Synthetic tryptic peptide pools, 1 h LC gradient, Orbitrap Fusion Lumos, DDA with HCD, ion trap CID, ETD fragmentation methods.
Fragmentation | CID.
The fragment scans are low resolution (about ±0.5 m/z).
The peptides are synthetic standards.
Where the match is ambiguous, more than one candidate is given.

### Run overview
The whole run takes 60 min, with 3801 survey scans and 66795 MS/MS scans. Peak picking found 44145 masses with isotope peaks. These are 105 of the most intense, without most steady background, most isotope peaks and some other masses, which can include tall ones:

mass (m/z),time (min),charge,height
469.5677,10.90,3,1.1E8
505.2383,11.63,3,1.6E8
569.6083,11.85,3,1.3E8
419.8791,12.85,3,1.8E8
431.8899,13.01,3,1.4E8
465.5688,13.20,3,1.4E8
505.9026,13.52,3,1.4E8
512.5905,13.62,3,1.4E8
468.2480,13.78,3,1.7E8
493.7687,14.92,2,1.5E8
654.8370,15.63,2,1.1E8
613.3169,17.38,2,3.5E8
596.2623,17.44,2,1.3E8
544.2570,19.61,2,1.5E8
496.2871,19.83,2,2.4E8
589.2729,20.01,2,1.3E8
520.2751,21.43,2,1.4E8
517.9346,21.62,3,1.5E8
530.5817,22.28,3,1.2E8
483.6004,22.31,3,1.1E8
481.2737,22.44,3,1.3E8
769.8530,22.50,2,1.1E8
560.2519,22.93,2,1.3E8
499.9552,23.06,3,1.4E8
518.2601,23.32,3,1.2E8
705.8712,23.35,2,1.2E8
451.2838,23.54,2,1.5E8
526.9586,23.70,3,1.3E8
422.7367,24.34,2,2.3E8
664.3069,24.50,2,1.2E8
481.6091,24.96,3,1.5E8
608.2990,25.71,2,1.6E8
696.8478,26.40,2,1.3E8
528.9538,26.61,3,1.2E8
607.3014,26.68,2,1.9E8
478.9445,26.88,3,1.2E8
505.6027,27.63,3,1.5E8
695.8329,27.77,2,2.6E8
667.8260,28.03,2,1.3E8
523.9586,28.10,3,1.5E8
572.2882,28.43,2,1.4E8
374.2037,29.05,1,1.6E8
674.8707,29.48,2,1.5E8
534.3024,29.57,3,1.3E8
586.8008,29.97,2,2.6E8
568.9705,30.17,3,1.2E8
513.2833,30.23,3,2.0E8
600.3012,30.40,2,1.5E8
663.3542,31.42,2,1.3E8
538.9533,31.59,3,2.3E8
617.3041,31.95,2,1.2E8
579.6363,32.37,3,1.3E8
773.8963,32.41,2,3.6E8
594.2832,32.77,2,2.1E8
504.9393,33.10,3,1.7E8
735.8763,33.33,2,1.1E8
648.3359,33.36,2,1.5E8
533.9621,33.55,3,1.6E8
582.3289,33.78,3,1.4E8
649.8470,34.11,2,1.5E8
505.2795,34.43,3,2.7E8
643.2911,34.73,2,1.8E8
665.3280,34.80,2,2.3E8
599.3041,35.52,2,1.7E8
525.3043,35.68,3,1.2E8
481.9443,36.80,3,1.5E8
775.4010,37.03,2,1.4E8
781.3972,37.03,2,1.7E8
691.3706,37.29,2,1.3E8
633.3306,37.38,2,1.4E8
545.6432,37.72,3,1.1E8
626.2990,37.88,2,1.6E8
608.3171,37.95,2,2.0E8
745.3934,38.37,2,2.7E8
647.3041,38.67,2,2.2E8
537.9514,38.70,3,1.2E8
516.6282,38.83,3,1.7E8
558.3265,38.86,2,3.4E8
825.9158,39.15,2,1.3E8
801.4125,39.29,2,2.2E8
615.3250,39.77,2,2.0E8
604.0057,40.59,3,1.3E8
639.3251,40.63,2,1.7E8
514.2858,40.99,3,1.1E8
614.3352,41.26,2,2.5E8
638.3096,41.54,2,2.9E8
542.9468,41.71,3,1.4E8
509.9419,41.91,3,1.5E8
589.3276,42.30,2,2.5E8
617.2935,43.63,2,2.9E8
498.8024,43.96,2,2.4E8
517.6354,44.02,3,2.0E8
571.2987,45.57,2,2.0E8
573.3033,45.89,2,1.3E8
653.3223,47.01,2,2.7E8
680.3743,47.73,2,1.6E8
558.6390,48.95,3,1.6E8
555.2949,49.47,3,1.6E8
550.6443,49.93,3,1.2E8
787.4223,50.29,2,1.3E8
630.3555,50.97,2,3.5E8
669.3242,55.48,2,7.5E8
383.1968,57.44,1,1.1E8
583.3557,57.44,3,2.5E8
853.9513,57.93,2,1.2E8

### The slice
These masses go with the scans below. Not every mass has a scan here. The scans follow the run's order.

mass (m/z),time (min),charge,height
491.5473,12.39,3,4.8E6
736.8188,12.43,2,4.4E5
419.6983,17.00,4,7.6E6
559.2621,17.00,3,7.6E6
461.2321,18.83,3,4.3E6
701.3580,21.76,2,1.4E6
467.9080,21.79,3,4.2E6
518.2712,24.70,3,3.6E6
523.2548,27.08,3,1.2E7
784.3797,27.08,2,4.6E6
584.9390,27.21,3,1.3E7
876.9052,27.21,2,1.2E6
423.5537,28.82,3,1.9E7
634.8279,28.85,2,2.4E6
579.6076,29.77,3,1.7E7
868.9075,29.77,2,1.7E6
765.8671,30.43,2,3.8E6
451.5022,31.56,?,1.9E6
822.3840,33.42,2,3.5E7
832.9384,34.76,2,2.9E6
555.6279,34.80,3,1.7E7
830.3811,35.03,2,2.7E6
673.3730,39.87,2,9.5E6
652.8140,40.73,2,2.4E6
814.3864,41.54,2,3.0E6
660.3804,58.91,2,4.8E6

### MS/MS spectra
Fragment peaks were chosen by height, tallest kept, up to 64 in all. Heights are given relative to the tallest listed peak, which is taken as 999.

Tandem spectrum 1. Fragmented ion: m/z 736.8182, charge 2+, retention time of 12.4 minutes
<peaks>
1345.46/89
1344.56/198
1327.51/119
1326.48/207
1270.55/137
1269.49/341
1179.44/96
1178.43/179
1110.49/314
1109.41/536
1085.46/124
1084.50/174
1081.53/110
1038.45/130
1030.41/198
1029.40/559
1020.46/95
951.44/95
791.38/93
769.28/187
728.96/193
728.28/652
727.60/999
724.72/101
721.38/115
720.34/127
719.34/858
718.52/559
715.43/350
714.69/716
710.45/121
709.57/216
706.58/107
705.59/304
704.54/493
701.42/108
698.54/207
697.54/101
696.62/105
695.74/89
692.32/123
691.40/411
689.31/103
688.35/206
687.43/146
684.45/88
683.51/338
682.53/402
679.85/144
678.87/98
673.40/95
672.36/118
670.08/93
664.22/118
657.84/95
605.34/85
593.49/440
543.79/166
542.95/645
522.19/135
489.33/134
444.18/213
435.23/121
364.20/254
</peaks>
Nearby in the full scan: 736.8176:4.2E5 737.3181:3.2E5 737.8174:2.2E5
Top candidate: TGERPYSC(cam)SAC(cam)GK
Confidence: 99%
Fragment ions:
| m/z | ion |
|---|---|
| 364.20 | y3 |
| 435.23 | y4 |
| 522.19 | y5 |
| 769.28 | y7 |
| 1029.40 | y9 |
| 593.49 | y10(2+) |
| 657.84 | y11(2+) |
| 444.18 | b4 |
| 791.38 | b7 |
| 951.44 | b8 |
| 1038.45 | b9 |
| 1109.41 | b10 |
| 1269.49 | b11 |
| 1326.48 | b12 |
| 1020.46 | b9-H2O |
| 727.60 | precursor-H2O(2+) |
| 1030.41 | y9 isotope |
| 1110.49 | b10 isotope |
| 1270.55 | b11 isotope |
| 1327.51 | b12 isotope |

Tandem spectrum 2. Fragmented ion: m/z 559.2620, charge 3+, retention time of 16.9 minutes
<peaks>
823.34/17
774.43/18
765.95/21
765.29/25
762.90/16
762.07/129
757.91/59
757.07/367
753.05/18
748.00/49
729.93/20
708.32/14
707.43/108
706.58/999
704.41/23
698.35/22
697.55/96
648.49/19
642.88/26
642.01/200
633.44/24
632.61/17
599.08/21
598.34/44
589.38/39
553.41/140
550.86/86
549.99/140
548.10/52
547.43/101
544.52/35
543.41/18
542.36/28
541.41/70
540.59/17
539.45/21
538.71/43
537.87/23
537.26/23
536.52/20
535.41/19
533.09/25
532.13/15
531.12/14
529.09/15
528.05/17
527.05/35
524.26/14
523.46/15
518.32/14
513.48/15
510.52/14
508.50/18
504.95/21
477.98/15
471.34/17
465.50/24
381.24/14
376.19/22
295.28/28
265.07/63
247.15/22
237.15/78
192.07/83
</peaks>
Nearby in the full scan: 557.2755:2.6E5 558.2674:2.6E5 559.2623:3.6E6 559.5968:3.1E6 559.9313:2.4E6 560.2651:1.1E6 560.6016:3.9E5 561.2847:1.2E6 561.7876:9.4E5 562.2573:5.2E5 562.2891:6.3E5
Top candidate: YTESARYTDAHYAK
Confidence: 99%
Fragment ions:
| m/z | ion |
|---|---|
| 704.41 | y6 |
| 598.34 | y10(2+) |
| 642.01 | y11(2+) |
| 706.58 | y12(2+) |
| 757.07 | y13(2+) |
| 265.07 | b2 |
| 729.93 | b12(2+) |
| 765.29 | b13(2+) |
| 697.55 | y12-H2O(2+) |
| 247.15 | b2-H2O |
| 376.19 | b3-H2O |
| 237.15 | a2 |
| 553.41 | precursor-H2O(3+) |

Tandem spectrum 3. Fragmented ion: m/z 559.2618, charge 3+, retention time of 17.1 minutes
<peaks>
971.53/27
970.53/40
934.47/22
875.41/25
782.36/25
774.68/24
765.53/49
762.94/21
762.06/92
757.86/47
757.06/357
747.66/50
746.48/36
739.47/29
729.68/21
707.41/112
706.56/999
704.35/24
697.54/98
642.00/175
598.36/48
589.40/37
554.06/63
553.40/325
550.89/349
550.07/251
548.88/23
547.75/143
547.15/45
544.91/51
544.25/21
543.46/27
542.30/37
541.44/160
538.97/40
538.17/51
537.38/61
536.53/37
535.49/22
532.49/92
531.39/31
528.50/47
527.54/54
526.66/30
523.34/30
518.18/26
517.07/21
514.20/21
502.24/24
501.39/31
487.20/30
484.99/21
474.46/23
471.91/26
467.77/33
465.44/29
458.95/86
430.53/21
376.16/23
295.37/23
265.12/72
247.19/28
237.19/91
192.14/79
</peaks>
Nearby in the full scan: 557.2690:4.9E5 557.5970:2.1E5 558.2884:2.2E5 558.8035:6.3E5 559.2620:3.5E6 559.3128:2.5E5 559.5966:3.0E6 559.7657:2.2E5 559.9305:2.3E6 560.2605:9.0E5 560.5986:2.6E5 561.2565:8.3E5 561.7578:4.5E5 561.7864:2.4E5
The same precursor as scan 2 and at about the same time. Shared peaks include that scan's b2, b13(2+), y6, y10(2+), y11(2+), y12(2+) and y13(2+).
Top candidate: YTESARYTDAHYAK
Confidence: 99%
Fragment ions:
| m/z | ion |
|---|---|
| 518.18 | y4 |
| 704.35 | y6 |
| 598.36 | y10(2+) |
| 642.00 | y11(2+) |
| 706.56 | y12(2+) |
| 757.06 | y13(2+) |
| 265.12 | b2 |
| 765.53 | b13(2+) |
| 697.54 | y12-H2O(2+) |
| 376.16 | b3-H2O |
| 237.19 | a2 |
| 553.40 | precursor-H2O(3+) |

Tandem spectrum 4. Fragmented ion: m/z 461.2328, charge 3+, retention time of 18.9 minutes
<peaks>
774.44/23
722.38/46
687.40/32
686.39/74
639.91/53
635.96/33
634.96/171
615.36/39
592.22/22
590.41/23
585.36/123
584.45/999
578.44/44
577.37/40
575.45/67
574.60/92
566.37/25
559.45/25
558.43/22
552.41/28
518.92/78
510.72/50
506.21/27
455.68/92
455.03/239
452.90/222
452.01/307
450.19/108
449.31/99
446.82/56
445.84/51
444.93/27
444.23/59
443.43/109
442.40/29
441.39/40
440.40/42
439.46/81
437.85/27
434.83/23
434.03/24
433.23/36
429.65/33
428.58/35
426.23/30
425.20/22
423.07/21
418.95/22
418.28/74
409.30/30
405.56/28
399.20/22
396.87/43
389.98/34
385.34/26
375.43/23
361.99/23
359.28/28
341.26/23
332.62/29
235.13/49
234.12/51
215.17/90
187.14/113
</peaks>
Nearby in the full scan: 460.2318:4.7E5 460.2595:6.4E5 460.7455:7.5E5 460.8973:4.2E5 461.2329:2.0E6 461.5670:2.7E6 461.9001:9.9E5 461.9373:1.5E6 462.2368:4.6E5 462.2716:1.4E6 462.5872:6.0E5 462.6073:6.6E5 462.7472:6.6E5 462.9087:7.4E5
Top candidate: ITM(ox)GQGGIKMDSK
Confidence: 98%
Fragment ions:
| m/z | ion |
|---|---|
| 234.12 | y2 |
| 584.45 | y11(2+) |
| 634.96 | y12(2+) |
| 215.17 | b2 |
| 774.44 | b8 |
| 452.01 | b9(2+) |
| 574.60 | b11(2+) |
| 187.14 | a2 |

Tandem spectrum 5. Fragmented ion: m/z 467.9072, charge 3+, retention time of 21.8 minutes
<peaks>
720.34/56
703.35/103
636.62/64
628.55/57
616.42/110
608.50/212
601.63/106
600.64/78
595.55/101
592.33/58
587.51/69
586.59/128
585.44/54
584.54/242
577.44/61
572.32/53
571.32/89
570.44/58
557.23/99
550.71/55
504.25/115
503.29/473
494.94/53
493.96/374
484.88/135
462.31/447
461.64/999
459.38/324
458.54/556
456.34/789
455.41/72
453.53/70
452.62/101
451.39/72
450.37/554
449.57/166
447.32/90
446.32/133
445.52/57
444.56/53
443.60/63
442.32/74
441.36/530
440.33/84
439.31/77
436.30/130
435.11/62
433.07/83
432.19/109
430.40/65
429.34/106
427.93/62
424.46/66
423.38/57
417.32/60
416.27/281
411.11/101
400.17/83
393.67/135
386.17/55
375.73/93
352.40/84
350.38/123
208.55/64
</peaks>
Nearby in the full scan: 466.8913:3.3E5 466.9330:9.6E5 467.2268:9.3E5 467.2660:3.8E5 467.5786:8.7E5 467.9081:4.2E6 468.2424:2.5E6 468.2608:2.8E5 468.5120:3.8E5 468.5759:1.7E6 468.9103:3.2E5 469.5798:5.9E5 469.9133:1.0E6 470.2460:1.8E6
Top candidate: RGEDLQSISPGSR
Confidence: 98%
Fragment ions:
| m/z | ion |
|---|---|
| 416.27 | y4 |
| 503.29 | y5 |
| 616.42 | y6 |
| 703.35 | y7 |
| 352.40 | y7(2+) |
| 571.32 | b5 |
| 350.38 | b6(2+) |
| 393.67 | b7(2+) |
| 450.37 | b8(2+) |
| 493.96 | b9(2+) |
| 484.88 | b9-H2O(2+) |
| 462.31 | precursor-H2O(3+) |
| 417.32 | y4 isotope |
| 504.25 | y5 isotope |

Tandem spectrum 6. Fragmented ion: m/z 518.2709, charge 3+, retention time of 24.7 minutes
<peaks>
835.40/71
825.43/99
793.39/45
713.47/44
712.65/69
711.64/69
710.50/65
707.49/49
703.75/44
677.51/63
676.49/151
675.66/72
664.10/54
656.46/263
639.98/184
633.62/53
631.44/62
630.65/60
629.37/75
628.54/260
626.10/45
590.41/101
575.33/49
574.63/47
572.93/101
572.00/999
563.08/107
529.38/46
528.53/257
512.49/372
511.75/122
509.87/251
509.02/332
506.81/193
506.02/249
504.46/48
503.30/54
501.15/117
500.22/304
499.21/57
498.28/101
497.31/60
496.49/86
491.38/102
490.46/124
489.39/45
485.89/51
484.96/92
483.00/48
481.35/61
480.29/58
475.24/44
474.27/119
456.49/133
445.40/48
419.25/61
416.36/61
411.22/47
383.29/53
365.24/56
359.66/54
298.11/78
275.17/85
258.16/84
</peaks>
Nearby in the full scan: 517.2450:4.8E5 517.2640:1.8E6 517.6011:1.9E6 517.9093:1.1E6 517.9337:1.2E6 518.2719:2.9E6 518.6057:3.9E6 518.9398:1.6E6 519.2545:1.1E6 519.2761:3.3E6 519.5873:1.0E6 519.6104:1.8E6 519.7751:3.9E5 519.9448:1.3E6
Top candidate: (pyro)-QGELSSHIKVSEQK
Confidence: 99%
Fragment ions:
| m/z | ion |
|---|---|
| 275.17 | y2 |
| 590.41 | y5 |
| 416.36 | y7(2+) |
| 484.96 | y8(2+) |
| 528.53 | y9(2+) |
| 572.00 | y10(2+) |
| 628.54 | y11(2+) |
| 298.11 | b3 |
| 411.22 | b4 |
| 498.28 | b5 |
| 835.40 | b8 |
| 639.98 | b12(2+) |
| 258.16 | y2-NH3 |
| 563.08 | y10-H2O(2+) |
| 480.29 | b5-H2O |
| 512.49 | precursor-H2O(3+) |

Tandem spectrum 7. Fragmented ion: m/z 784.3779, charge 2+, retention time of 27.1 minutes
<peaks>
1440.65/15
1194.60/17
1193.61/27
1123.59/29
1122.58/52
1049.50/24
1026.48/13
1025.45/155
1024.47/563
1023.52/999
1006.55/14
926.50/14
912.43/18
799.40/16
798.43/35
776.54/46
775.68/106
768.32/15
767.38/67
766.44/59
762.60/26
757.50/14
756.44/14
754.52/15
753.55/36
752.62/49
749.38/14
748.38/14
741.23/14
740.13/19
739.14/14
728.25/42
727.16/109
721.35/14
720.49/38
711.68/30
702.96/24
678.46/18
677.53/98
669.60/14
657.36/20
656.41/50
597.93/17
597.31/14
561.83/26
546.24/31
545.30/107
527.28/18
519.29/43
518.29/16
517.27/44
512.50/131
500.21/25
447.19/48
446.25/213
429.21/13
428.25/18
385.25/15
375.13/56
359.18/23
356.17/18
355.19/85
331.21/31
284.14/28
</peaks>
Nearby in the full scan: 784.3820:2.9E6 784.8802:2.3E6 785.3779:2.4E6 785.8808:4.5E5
Top candidate: DVC(cam)AVPQAAHC(cam)LAR
Confidence: 99%
Fragment ions:
| m/z | ion |
|---|---|
| 359.18 | y3 |
| 519.29 | y4 |
| 656.41 | y5 |
| 798.43 | y7 |
| 1023.52 | y9 |
| 512.50 | y9(2+) |
| 1122.58 | y10 |
| 561.83 | y10(2+) |
| 1193.61 | y11 |
| 677.53 | y12(2+) |
| 727.16 | y13(2+) |
| 375.13 | b3 |
| 446.25 | b4 |
| 545.30 | b5 |
| 912.43 | b9 |
| 1049.50 | b10 |
| 517.27 | a5 |
| 775.68 | precursor-H2O(2+) |
| 447.19 | b4 isotope |
| 546.24 | b5 isotope |
| 657.36 | y5 isotope |
| 799.40 | y7 isotope |
| 1024.47 | y9 isotope |
| 1123.59 | y10 isotope |
| 1194.60 | y11 isotope |

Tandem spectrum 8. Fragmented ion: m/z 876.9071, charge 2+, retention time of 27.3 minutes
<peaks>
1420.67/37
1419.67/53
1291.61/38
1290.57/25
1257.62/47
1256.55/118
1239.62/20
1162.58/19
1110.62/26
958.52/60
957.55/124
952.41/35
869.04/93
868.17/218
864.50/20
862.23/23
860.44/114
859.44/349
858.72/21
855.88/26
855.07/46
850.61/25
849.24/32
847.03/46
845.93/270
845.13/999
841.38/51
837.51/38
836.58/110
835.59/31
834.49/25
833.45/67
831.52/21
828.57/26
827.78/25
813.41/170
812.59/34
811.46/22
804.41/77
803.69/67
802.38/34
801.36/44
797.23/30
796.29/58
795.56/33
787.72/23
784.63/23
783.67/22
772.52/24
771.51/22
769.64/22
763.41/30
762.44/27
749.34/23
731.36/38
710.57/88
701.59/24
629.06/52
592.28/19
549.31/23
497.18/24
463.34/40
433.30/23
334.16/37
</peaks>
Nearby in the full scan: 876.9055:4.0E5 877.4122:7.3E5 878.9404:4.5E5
Top candidate: WM(ox)YPSDRPLQSNDK
Confidence: 99%
Fragment ions:
| m/z | ion |
|---|---|
| 463.34 | y4 |
| 801.36 | y7 |
| 957.55 | y8 |
| 1256.55 | y11 |
| 1419.67 | y12 |
| 710.57 | y12(2+) |
| 334.16 | b2 |
| 497.18 | b3 |
| 796.29 | b6 |
| 952.41 | b7 |
| 1162.58 | b9 |
| 1290.57 | b10 |
| 1239.62 | y11-NH3 |
| 868.17 | precursor-H2O(2+) |
| 797.23 | b6 isotope |
| 958.52 | y8 isotope |
| 1257.62 | y11 isotope |
| 1420.67 | y12 isotope |

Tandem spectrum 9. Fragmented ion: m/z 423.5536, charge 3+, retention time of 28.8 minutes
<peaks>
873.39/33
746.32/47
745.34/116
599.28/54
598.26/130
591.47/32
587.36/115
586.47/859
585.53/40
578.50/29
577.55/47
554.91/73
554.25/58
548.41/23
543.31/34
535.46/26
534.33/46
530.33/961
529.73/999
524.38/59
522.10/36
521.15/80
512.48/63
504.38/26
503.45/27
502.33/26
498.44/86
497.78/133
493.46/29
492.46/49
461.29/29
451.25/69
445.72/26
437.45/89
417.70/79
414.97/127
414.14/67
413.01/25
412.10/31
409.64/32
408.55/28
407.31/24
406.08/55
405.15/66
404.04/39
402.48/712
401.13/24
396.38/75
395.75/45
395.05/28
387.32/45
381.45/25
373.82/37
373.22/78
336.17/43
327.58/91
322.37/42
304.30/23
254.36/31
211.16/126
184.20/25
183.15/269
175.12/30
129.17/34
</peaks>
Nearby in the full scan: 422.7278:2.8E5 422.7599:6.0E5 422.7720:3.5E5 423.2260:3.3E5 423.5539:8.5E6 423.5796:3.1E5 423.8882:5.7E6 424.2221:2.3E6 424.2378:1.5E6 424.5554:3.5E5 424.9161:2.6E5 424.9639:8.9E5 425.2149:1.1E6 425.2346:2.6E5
Top candidate: PLGQKFFM(ox)ER
Confidence: 99%
Fragment ions:
| m/z | ion |
|---|---|
| 175.12 | y1 |
| 304.30 | y2 |
| 451.25 | y3 |
| 598.26 | y4 |
| 745.34 | y5 |
| 373.22 | y5(2+) |
| 873.39 | y6 |
| 437.45 | y6(2+) |
| 529.73 | y8(2+) |
| 586.47 | y9(2+) |
| 211.16 | b2 |
| 396.38 | b4 |
| 524.38 | b5 |
| 183.15 | a2 |
| 327.58 | b6-H2O(2+) or b6-NH3(2+) |
| 599.28 | y4 isotope |
| 746.32 | y5 isotope |

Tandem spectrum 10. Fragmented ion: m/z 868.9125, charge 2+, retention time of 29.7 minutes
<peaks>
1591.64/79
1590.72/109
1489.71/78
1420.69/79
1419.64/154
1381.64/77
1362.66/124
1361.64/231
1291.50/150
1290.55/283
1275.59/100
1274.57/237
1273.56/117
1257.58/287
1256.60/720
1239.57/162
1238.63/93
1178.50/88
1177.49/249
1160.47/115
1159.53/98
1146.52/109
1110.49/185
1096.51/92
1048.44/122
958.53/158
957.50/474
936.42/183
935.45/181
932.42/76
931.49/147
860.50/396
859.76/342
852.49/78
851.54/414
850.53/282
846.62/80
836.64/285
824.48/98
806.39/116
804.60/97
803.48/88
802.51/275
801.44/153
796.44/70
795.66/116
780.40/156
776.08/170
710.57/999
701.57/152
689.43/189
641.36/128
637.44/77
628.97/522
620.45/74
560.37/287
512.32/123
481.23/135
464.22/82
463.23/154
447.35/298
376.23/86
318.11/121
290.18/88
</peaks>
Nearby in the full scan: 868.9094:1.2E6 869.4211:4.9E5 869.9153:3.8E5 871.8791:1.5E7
Relative to scan 8, this peptide measures about 15.99 Da lighter. The peaks in common include scan 8's y4, y7, y8, y11, y12 and y12(2+). Shifted by that mass: scan 8's b2 to 318.11, b3 to 481.23, b6 to 780.40, b7 to 936.42, b9 to 1146.52.
Top candidate: WMYPSDRPLQSNDK
Confidence: 90%
Fragment ions:
| m/z | ion |
|---|---|
| 376.23 | y3 |
| 463.23 | y4 |
| 801.44 | y7 |
| 957.50 | y8 |
| 1159.53 | y10 |
| 1256.60 | y11 |
| 628.97 | y11(2+) |
| 1419.64 | y12 |
| 710.57 | y12(2+) |
| 776.08 | y13(2+) |
| 318.11 | b2 |
| 481.23 | b3 |
| 780.40 | b6 |
| 936.42 | b7 |
| 1146.52 | b9 |
| 1274.57 | b10 |
| 1361.64 | b11 |
| 1590.72 | b13 |
| 1238.63 | y11-H2O |
| 1239.57 | y11-NH3 |
| 560.37 | b4-H2O |
| 290.18 | a2 |
| 637.44 | a5 |
| 859.76 | precursor-H2O(2+) |
| 958.53 | y8 isotope |
| 1275.59 | b10 isotope |
| 1362.66 | b11 isotope |
| 1420.69 | y12 isotope |
| 1591.64 | b13 isotope |

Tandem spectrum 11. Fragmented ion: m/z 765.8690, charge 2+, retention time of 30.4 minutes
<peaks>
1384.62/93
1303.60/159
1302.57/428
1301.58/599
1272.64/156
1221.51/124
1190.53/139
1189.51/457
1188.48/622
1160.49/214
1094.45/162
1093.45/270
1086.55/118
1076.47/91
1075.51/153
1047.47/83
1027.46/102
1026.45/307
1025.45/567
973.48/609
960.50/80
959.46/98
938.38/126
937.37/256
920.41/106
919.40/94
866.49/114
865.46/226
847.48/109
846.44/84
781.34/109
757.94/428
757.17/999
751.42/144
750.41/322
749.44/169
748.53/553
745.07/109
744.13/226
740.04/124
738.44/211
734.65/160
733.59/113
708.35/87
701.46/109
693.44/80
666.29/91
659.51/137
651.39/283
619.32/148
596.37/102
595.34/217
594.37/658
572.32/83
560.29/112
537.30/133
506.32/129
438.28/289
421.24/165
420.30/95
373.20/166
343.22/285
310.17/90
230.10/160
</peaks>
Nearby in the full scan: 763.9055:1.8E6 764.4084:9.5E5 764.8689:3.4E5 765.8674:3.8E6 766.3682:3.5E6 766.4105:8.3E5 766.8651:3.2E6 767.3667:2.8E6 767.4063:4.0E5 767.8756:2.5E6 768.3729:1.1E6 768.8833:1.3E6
Top candidate: TQLYC(cam)DGVGVQYK
Confidence: 99%
Fragment ions:
| m/z | ion |
|---|---|
| 310.17 | y2 |
| 438.28 | y3 |
| 537.30 | y4 |
| 594.37 | y5 |
| 693.44 | y6 |
| 750.41 | y7 |
| 865.46 | y8 |
| 1025.45 | y9 |
| 1188.48 | y10 |
| 1301.58 | y11 |
| 651.39 | y11(2+) |
| 230.10 | b2 |
| 343.22 | b3 |
| 506.32 | b4 |
| 666.29 | b5 |
| 781.34 | b6 |
| 937.37 | b8 |
| 1093.45 | b10 |
| 1221.51 | b11 |
| 1384.62 | b12 |
| 420.30 | y3-H2O |
| 421.24 | y3-NH3 |
| 919.40 | b8-H2O |
| 920.41 | b8-NH3 |
| 1075.51 | b10-H2O |
| 757.17 | precursor-H2O(2+) |
| 595.34 | y5 isotope |
| 751.42 | y7 isotope |
| 866.49 | y8 isotope |
| 938.38 | b8 isotope |
| 1026.45 | y9 isotope |
| 1094.45 | b10 isotope |
| 1189.51 | y10 isotope |
| 1302.57 | y11 isotope |

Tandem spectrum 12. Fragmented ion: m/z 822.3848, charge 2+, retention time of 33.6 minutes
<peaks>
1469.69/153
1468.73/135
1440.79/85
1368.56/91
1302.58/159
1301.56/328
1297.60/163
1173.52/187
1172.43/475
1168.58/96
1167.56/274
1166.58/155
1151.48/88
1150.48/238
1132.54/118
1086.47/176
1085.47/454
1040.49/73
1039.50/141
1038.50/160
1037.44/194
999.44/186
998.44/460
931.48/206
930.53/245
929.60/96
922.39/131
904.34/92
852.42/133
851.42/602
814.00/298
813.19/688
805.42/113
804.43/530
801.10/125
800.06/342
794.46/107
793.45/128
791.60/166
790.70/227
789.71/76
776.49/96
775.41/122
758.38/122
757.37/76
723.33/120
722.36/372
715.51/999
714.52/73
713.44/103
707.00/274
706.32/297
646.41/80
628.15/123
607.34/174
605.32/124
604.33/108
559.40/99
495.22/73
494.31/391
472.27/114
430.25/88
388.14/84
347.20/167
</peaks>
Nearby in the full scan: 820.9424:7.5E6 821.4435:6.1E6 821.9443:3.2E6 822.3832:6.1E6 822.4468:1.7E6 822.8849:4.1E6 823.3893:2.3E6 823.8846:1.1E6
Top candidate: TLQESSFEDIM(ox)ATR
Confidence: 99%
Fragment ions:
| m/z | ion |
|---|---|
| 347.20 | y3 |
| 494.31 | y4 |
| 607.34 | y5 |
| 722.36 | y6 |
| 851.42 | y7 |
| 998.44 | y8 |
| 1085.47 | y9 |
| 1172.43 | y10 |
| 1301.56 | y11 |
| 715.51 | y12(2+) |
| 472.27 | b4 |
| 559.40 | b5 |
| 646.41 | b6 |
| 793.45 | b7 |
| 922.39 | b8 |
| 1037.44 | b9 |
| 1150.48 | b10 |
| 1297.60 | b11 |
| 1368.56 | b12 |
| 1469.69 | b13 |
| 775.41 | b7-H2O |
| 904.34 | b8-H2O |
| 1132.54 | b10-H2O |
| 813.19 | precursor-H2O(2+) |
| 495.22 | y4 isotope |
| 723.33 | y6 isotope |
| 852.42 | y7 isotope |
| 999.44 | y8 isotope |
| 1038.50 | b9 isotope |
| 1086.47 | y9 isotope |
| 1151.48 | b10 isotope |
| 1173.52 | y10 isotope |
| 1302.58 | y11 isotope |

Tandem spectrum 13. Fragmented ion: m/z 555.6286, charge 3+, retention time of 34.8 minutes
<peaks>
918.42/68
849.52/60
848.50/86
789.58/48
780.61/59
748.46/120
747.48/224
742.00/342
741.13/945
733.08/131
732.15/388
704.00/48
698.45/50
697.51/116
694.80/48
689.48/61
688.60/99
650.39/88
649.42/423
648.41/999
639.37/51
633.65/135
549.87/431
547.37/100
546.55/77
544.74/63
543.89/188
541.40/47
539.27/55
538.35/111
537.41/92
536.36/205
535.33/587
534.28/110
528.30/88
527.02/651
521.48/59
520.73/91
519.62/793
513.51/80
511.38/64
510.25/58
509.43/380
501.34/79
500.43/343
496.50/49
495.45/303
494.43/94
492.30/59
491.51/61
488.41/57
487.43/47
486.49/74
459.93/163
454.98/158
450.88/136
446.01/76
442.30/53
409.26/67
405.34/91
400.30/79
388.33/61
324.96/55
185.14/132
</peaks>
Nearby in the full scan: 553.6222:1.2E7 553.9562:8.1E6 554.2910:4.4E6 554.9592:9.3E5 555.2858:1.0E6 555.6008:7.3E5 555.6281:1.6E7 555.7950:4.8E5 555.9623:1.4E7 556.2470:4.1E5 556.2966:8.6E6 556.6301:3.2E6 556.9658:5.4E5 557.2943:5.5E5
Top candidate: SPSQKEC(cam)TVLFQIK
Confidence: 99%
Fragment ions:
| m/z | ion |
|---|---|
| 388.33 | y3 |
| 535.33 | y4 |
| 648.41 | y5 |
| 747.48 | y6 |
| 848.50 | y7 |
| 633.65 | y10(2+) |
| 697.51 | y11(2+) |
| 741.13 | y12(2+) |
| 494.43 | y12(3+) |
| 789.58 | y13(2+) |
| 527.02 | y13(3+) |
| 185.14 | b2 |
| 528.30 | b5 |
| 409.26 | b7(2+) |
| 918.42 | b8 |
| 459.93 | b8(2+) |
| 509.43 | b9(2+) |
| 688.60 | y11-H2O(2+) |
| 450.88 | b8-H2O(2+) |
| 549.87 | precursor-H2O(3+) |
| 536.36 | y4 isotope |
| 649.42 | y5 isotope |
| 748.46 | y6 isotope |
| 849.52 | y7 isotope |

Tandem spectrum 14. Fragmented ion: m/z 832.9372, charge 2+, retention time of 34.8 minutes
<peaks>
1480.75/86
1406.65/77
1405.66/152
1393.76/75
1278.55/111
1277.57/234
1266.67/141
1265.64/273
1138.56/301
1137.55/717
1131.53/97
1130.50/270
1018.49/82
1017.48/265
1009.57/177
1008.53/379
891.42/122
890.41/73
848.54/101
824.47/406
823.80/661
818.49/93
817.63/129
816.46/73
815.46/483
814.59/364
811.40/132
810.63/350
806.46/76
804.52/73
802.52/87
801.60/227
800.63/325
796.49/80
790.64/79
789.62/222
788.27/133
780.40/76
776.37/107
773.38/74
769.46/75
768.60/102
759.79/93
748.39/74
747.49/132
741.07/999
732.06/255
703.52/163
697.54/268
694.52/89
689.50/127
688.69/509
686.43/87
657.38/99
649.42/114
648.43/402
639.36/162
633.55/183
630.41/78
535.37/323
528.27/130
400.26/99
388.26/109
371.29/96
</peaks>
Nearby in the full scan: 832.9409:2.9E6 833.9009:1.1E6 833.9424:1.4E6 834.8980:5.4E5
Same neutral mass as scan 13, in a different charge state and at about the same time. Shared peaks include scan 13's y4, y5, y6, y7, y10(2+), y11(2+), y12(2+) and y13(2+).
Top candidate: SPSQKEC(cam)TVLFQIK
Confidence: 99%
Fragment ions:
| m/z | ion |
|---|---|
| 388.26 | y3 |
| 535.37 | y4 |
| 648.43 | y5 |
| 747.49 | y6 |
| 848.54 | y7 |
| 1008.53 | y8 |
| 1137.55 | y9 |
| 1265.64 | y10 |
| 633.55 | y10(2+) |
| 1393.76 | y11 |
| 697.54 | y11(2+) |
| 1480.75 | y12 |
| 741.07 | y12(2+) |
| 789.62 | y13(2+) |
| 528.27 | b5 |
| 657.38 | b6 |
| 1017.48 | b9 |
| 1130.50 | b10 |
| 1277.57 | b11 |
| 1405.66 | b12 |
| 703.52 | b12(2+) |
| 371.29 | y3-NH3 |
| 630.41 | y5-H2O |
| 780.40 | y13-H2O(2+) |
| 890.41 | a8 |
| 400.26 | b4 or b7-H2O(2+) |
| 639.36 | b6-H2O or b11(2+) |
| 823.80 | precursor-H2O(2+) |
| 649.42 | y5 isotope |
| 748.39 | y6 isotope |
| 1009.57 | y8 isotope |
| 1018.49 | b9 isotope |
| 1131.53 | b10 isotope |
| 1138.56 | y9 isotope |
| 1266.67 | y10 isotope |
| 1278.55 | b11 isotope |
| 1406.65 | b12 isotope |

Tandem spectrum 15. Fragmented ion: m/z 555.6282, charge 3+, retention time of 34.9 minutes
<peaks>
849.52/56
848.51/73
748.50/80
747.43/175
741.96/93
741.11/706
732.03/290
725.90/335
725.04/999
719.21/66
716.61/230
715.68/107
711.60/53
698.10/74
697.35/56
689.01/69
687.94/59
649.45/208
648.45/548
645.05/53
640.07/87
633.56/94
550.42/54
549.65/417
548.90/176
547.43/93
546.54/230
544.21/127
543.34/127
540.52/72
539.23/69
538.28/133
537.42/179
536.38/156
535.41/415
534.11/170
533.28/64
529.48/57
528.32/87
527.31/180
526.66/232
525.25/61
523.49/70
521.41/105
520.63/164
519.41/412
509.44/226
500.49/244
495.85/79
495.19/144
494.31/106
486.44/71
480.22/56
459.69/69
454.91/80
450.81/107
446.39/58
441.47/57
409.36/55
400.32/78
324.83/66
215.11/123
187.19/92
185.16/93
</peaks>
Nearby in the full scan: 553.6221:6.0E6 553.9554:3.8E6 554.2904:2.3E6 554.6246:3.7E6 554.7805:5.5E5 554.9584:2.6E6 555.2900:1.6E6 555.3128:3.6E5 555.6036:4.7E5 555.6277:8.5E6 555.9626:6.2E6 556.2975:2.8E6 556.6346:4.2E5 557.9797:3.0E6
Same precursor as scan 13 and at about the same time. Recurring here: scan 13's b9(2+), y4, y5, y6, y7, y10(2+), y11(2+) and y12(2+).
Top candidate: SPSQKEC(cam)TVLFQIK
Confidence: 99%
Fragment ions:
| m/z | ion |
|---|---|
| 535.41 | y4 |
| 648.45 | y5 |
| 324.83 | y5(2+) |
| 747.43 | y6 |
| 848.51 | y7 |
| 633.56 | y10(2+) |
| 697.35 | y11(2+) |
| 741.11 | y12(2+) |
| 185.16 | b2 |
| 409.36 | b7(2+) |
| 509.44 | b9(2+) |
| 450.81 | b8-H2O(2+) |
| 549.65 | precursor-H2O(3+) |
| 536.38 | y4 isotope |
| 649.45 | y5 isotope |
| 748.50 | y6 isotope |

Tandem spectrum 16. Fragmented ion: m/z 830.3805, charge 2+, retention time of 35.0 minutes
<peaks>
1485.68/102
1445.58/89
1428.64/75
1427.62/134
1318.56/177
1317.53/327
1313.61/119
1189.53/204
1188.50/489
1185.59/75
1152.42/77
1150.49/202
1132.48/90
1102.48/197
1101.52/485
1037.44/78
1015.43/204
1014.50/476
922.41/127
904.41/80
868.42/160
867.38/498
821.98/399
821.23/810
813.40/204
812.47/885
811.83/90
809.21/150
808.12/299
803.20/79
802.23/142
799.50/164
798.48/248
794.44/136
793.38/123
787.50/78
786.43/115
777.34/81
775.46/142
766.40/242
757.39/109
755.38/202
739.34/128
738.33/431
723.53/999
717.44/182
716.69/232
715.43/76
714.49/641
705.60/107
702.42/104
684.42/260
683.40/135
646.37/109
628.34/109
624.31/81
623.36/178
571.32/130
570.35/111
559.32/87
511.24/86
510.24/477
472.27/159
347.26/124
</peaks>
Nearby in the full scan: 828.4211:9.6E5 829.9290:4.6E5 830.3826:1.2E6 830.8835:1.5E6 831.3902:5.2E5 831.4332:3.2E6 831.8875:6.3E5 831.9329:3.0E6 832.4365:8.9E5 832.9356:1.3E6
Against scan 12, this peptide measures about 15.99 Da heavier. The peaks in common include scan 12's b4, b5, b6, b7, b8, b9, b10 and y3. Shifted by that mass: scan 12's b11 to 1313.61, b13 to 1485.68, y4 to 510.24, y5 to 623.36, y6 to 738.33.
Top candidate: TLQESSFEDIM(diox)ATR
Confidence: 90%
Fragment ions:
| m/z | ion |
|---|---|
| 347.26 | y3 |
| 510.24 | y4 |
| 623.36 | y5 |
| 738.33 | y6 |
| 867.38 | y7 |
| 1014.50 | y8 |
| 1101.52 | y9 |
| 1188.50 | y10 |
| 1317.53 | y11 |
| 1445.58 | y12 |
| 723.53 | y12(2+) |
| 472.27 | b4 |
| 559.32 | b5 |
| 646.37 | b6 |
| 793.38 | b7 |
| 922.41 | b8 |
| 1037.44 | b9 |
| 1150.49 | b10 |
| 1313.61 | b11 |
| 1485.68 | b13 |
| 1427.62 | y12-H2O |
| 714.49 | y12-H2O(2+) |
| 628.34 | b6-H2O |
| 904.41 | b8-H2O |
| 1132.48 | b10-H2O |
| 821.23 | precursor-H2O(2+) |
| 511.24 | y4 isotope |
| 624.31 | y5 isotope |
| 739.34 | y6 isotope |
| 868.42 | y7 isotope |
| 1015.43 | y8 isotope |
| 1102.48 | y9 isotope |
| 1189.53 | y10 isotope |
| 1318.56 | y11 isotope |

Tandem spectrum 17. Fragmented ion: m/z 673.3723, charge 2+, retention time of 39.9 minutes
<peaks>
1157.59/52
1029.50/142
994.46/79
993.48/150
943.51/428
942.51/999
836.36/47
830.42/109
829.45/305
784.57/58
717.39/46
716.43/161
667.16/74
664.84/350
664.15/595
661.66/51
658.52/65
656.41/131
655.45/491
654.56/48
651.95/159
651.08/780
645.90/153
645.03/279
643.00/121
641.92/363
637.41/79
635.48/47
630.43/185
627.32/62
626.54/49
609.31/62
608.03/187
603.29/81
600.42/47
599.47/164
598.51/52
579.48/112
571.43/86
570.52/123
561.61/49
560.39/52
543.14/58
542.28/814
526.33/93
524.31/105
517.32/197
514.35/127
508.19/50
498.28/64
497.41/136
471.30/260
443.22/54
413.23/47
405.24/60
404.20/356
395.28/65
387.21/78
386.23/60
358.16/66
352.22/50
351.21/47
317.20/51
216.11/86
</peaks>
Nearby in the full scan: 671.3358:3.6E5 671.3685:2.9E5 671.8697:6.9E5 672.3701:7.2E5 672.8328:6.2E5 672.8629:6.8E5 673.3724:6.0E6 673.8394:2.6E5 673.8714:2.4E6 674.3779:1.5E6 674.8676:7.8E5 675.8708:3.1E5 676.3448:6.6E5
Top candidate: KSNEGSLLISQGL
Confidence: 99%
Fragment ions:
| m/z | ion |
|---|---|
| 317.20 | y3 |
| 404.20 | y4 |
| 517.32 | y5 |
| 630.43 | y6 |
| 216.11 | b2 |
| 603.29 | b6 |
| 716.43 | b7 |
| 829.45 | b8 |
| 942.51 | b9 |
| 1029.50 | b10 |
| 1157.59 | b11 |
| 579.48 | b11(2+) |
| 608.03 | b12(2+) |
| 386.23 | y4-H2O |
| 387.21 | y4-NH3 |
| 664.15 | precursor-H2O(2+) |
| 405.24 | y4 isotope |
| 717.39 | b7 isotope |
| 943.51 | b9 isotope |

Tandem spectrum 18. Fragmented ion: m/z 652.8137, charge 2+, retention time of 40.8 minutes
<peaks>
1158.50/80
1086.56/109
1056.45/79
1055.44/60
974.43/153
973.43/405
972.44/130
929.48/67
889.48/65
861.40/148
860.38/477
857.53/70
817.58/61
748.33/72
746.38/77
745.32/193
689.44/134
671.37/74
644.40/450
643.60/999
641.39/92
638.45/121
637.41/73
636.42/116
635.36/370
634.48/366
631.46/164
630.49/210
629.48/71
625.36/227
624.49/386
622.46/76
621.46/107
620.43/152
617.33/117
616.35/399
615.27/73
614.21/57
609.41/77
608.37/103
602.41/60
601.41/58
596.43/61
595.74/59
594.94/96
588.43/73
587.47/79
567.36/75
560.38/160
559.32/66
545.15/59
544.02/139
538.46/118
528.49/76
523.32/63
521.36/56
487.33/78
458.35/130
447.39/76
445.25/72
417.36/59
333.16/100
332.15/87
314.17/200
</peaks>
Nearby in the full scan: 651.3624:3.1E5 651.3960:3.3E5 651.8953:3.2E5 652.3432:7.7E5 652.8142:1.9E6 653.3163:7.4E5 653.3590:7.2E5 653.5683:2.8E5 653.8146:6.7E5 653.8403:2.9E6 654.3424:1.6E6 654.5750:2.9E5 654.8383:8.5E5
Top candidate: MSILDEPGEWK
Confidence: 99%
Fragment ions:
| m/z | ion |
|---|---|
| 333.16 | y2 |
| 616.35 | y5 |
| 745.32 | y6 |
| 860.38 | y7 |
| 973.43 | y8 |
| 487.33 | y8(2+) |
| 1086.56 | y9 |
| 544.02 | y9(2+) |
| 587.47 | y10(2+) |
| 332.15 | b3 |
| 560.38 | b5 |
| 689.44 | b6 |
| 972.44 | b9 |
| 1158.50 | b10 |
| 314.17 | b3-H2O |
| 671.37 | b6-H2O |
| 417.36 | a4 |
| 643.60 | precursor-H2O(2+) |
| 617.33 | y5 isotope |
| 746.38 | y6 isotope |
| 861.40 | y7 isotope |
| 974.43 | y8 isotope |

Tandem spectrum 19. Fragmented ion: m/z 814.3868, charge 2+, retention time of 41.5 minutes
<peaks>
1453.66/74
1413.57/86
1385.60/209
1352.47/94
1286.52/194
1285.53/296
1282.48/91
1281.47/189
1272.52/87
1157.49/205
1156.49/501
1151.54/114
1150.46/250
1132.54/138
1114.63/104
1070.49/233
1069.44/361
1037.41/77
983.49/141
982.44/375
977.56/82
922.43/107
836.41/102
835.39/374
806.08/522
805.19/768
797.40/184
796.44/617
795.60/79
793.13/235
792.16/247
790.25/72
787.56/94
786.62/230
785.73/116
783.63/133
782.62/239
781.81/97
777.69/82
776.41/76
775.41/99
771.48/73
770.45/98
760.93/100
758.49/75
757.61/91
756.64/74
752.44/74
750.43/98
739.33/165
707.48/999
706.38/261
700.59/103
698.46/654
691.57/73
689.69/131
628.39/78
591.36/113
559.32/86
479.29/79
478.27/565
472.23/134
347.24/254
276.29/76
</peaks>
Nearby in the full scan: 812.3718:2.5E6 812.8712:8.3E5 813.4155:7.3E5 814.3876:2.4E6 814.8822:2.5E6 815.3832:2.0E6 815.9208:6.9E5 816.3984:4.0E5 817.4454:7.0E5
Against scan 12, this peptide measures about 16.00 Da lighter. Shared peaks include scan 12's b4, b5, b8, b9, b10 and y3. Moved by the same mass: that scan's b11 to 1281.47, b12 to 1352.47, b13 to 1453.66, y4 to 478.27, y5 to 591.36.
Top candidate: TLQESSFEDIMATR
Confidence: 99%
Fragment ions:
| m/z | ion |
|---|---|
| 276.29 | y2 |
| 347.24 | y3 |
| 478.27 | y4 |
| 591.36 | y5 |
| 706.38 | y6 |
| 835.39 | y7 |
| 982.44 | y8 |
| 1069.44 | y9 |
| 1156.49 | y10 |
| 1285.53 | y11 |
| 1413.57 | y12 |
| 707.48 | y12(2+) |
| 472.23 | b4 |
| 559.32 | b5 |
| 922.43 | b8 |
| 1037.41 | b9 |
| 1150.46 | b10 |
| 1281.47 | b11 |
| 1352.47 | b12 |
| 1453.66 | b13 |
| 698.46 | y12-H2O(2+) |
| 628.39 | b6-H2O |
| 775.41 | b7-H2O |
| 1132.54 | b10-H2O |
| 805.19 | precursor-H2O(2+) |
| 479.29 | y4 isotope |
| 836.41 | y7 isotope |
| 983.49 | y8 isotope |
| 1070.49 | y9 isotope |
| 1151.54 | b10 isotope |
| 1157.49 | y10 isotope |
| 1282.48 | b11 isotope |
| 1286.52 | y11 isotope |

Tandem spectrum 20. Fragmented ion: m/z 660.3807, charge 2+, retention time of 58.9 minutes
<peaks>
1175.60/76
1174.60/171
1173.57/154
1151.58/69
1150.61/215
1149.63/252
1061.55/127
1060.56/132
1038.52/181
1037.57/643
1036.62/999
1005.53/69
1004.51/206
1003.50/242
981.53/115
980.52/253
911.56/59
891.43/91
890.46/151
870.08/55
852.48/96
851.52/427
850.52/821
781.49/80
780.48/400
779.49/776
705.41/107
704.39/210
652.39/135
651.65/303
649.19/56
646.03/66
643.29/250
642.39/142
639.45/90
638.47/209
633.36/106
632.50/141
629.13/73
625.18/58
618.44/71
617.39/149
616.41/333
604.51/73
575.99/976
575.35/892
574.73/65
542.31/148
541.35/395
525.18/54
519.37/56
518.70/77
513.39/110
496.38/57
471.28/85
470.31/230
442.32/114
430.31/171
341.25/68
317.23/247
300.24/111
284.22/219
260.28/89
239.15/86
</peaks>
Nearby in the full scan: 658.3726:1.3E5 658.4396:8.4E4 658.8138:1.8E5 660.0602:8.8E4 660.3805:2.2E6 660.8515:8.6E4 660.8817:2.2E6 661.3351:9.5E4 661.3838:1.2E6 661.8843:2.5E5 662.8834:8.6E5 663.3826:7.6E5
Top candidate: AVIWAYWLGLK
Confidence: 99%
Fragment ions:
| m/z | ion |
|---|---|
| 260.28 | y2 |
| 317.23 | y3 |
| 430.31 | y4 |
| 616.41 | y5 |
| 779.49 | y6 |
| 850.52 | y7 |
| 1036.62 | y8 |
| 518.70 | y8(2+) |
| 1149.63 | y9 |
| 575.35 | y9(2+) |
| 625.18 | y10(2+) |
| 284.22 | b3 |
| 470.31 | b4 |
| 541.35 | b5 |
| 704.39 | b6 |
| 890.46 | b7 |
| 1003.50 | b8 |
| 1060.56 | b9 |
| 1173.57 | b10 |
| 300.24 | y3-NH3 |
| 442.32 | a4 |
| 651.65 | precursor-H2O(2+) |
| 471.28 | b4 isotope |
| 542.31 | b5 isotope |
| 617.39 | y5 isotope |
| 705.41 | b6 isotope |
| 780.48 | y6 isotope |
| 851.52 | y7 isotope |
| 891.43 | b7 isotope |
| 1037.57 | y8 isotope |
| 1150.61 | y9 isotope |

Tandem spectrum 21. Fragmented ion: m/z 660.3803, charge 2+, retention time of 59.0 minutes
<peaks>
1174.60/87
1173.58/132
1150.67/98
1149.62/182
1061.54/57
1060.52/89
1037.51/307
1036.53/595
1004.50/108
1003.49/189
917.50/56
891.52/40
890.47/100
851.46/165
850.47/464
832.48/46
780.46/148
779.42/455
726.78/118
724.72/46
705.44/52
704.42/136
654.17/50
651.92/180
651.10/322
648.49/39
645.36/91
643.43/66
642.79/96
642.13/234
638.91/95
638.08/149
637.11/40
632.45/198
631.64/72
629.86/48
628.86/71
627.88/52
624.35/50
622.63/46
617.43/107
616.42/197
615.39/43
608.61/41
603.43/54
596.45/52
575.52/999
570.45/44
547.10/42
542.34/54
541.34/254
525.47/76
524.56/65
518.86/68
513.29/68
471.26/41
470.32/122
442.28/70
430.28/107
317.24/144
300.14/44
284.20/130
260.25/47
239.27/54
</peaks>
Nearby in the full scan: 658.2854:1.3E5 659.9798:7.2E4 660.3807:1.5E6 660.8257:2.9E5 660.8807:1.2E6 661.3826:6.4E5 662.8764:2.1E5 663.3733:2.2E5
The same precursor as scan 20 and at about the same time. Recurring here: scan 20's y4, y5, y6, y7, y8, y8(2+), y9 and y9(2+).
Top candidate: AVIWAYWLGLK
Confidence: 99%
Fragment ions:
| m/z | ion |
|---|---|
| 260.25 | y2 |
| 317.24 | y3 |
| 430.28 | y4 |
| 616.42 | y5 |
| 779.42 | y6 |
| 850.47 | y7 |
| 1036.53 | y8 |
| 518.86 | y8(2+) |
| 1149.62 | y9 |
| 575.52 | y9(2+) |
| 284.20 | b3 |
| 470.32 | b4 |
| 541.34 | b5 |
| 704.42 | b6 |
| 890.47 | b7 |
| 1003.49 | b8 |
| 1060.52 | b9 |
| 1173.58 | b10 |
| 300.14 | y3-NH3 |
| 832.48 | y7-H2O |
| 442.28 | a4 |
| 513.29 | a5 |
| 651.10 | precursor-H2O(2+) |
| 471.26 | b4 isotope |
| 542.34 | b5 isotope |
| 705.44 | b6 isotope |
| 780.46 | y6 isotope |
| 851.46 | y7 isotope |
| 891.52 | b7 isotope |
| 1004.50 | b8 isotope |
| 1037.51 | y8 isotope |
| 1061.54 | b9 isotope |
| 1150.67 | y9 isotope |
| 1174.60 | b10 isotope |

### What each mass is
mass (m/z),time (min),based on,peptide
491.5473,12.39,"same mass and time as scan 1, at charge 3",TGERPYSC(cam)SAC(cam)GK
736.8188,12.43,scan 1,TGERPYSC(cam)SAC(cam)GK
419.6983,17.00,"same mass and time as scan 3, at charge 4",YTESARYTDAHYAK
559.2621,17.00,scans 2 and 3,YTESARYTDAHYAK
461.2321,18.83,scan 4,ITM(ox)GQGGIKMDSK
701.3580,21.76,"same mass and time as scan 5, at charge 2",RGEDLQSISPGSR
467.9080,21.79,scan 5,RGEDLQSISPGSR
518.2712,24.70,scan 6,(pyro)-QGELSSHIKVSEQK
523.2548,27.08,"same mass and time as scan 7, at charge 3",DVC(cam)AVPQAAHC(cam)LAR
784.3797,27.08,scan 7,DVC(cam)AVPQAAHC(cam)LAR
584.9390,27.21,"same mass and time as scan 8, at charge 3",WM(ox)YPSDRPLQSNDK
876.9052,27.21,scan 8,WM(ox)YPSDRPLQSNDK
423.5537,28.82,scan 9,PLGQKFFM(ox)ER
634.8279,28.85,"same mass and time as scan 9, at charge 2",PLGQKFFM(ox)ER
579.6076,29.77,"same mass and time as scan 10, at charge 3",WMYPSDRPLQSNDK
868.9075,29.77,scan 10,WMYPSDRPLQSNDK
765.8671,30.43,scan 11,TQLYC(cam)DGVGVQYK
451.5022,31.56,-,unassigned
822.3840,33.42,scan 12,TLQESSFEDIM(ox)ATR
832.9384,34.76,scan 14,SPSQKEC(cam)TVLFQIK
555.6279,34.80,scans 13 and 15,SPSQKEC(cam)TVLFQIK
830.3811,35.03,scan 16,TLQESSFEDIM(diox)ATR
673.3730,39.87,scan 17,KSNEGSLLISQGL
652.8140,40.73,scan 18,MSILDEPGEWK
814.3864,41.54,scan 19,TLQESSFEDIMATR
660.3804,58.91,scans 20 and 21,AVIWAYWLGLK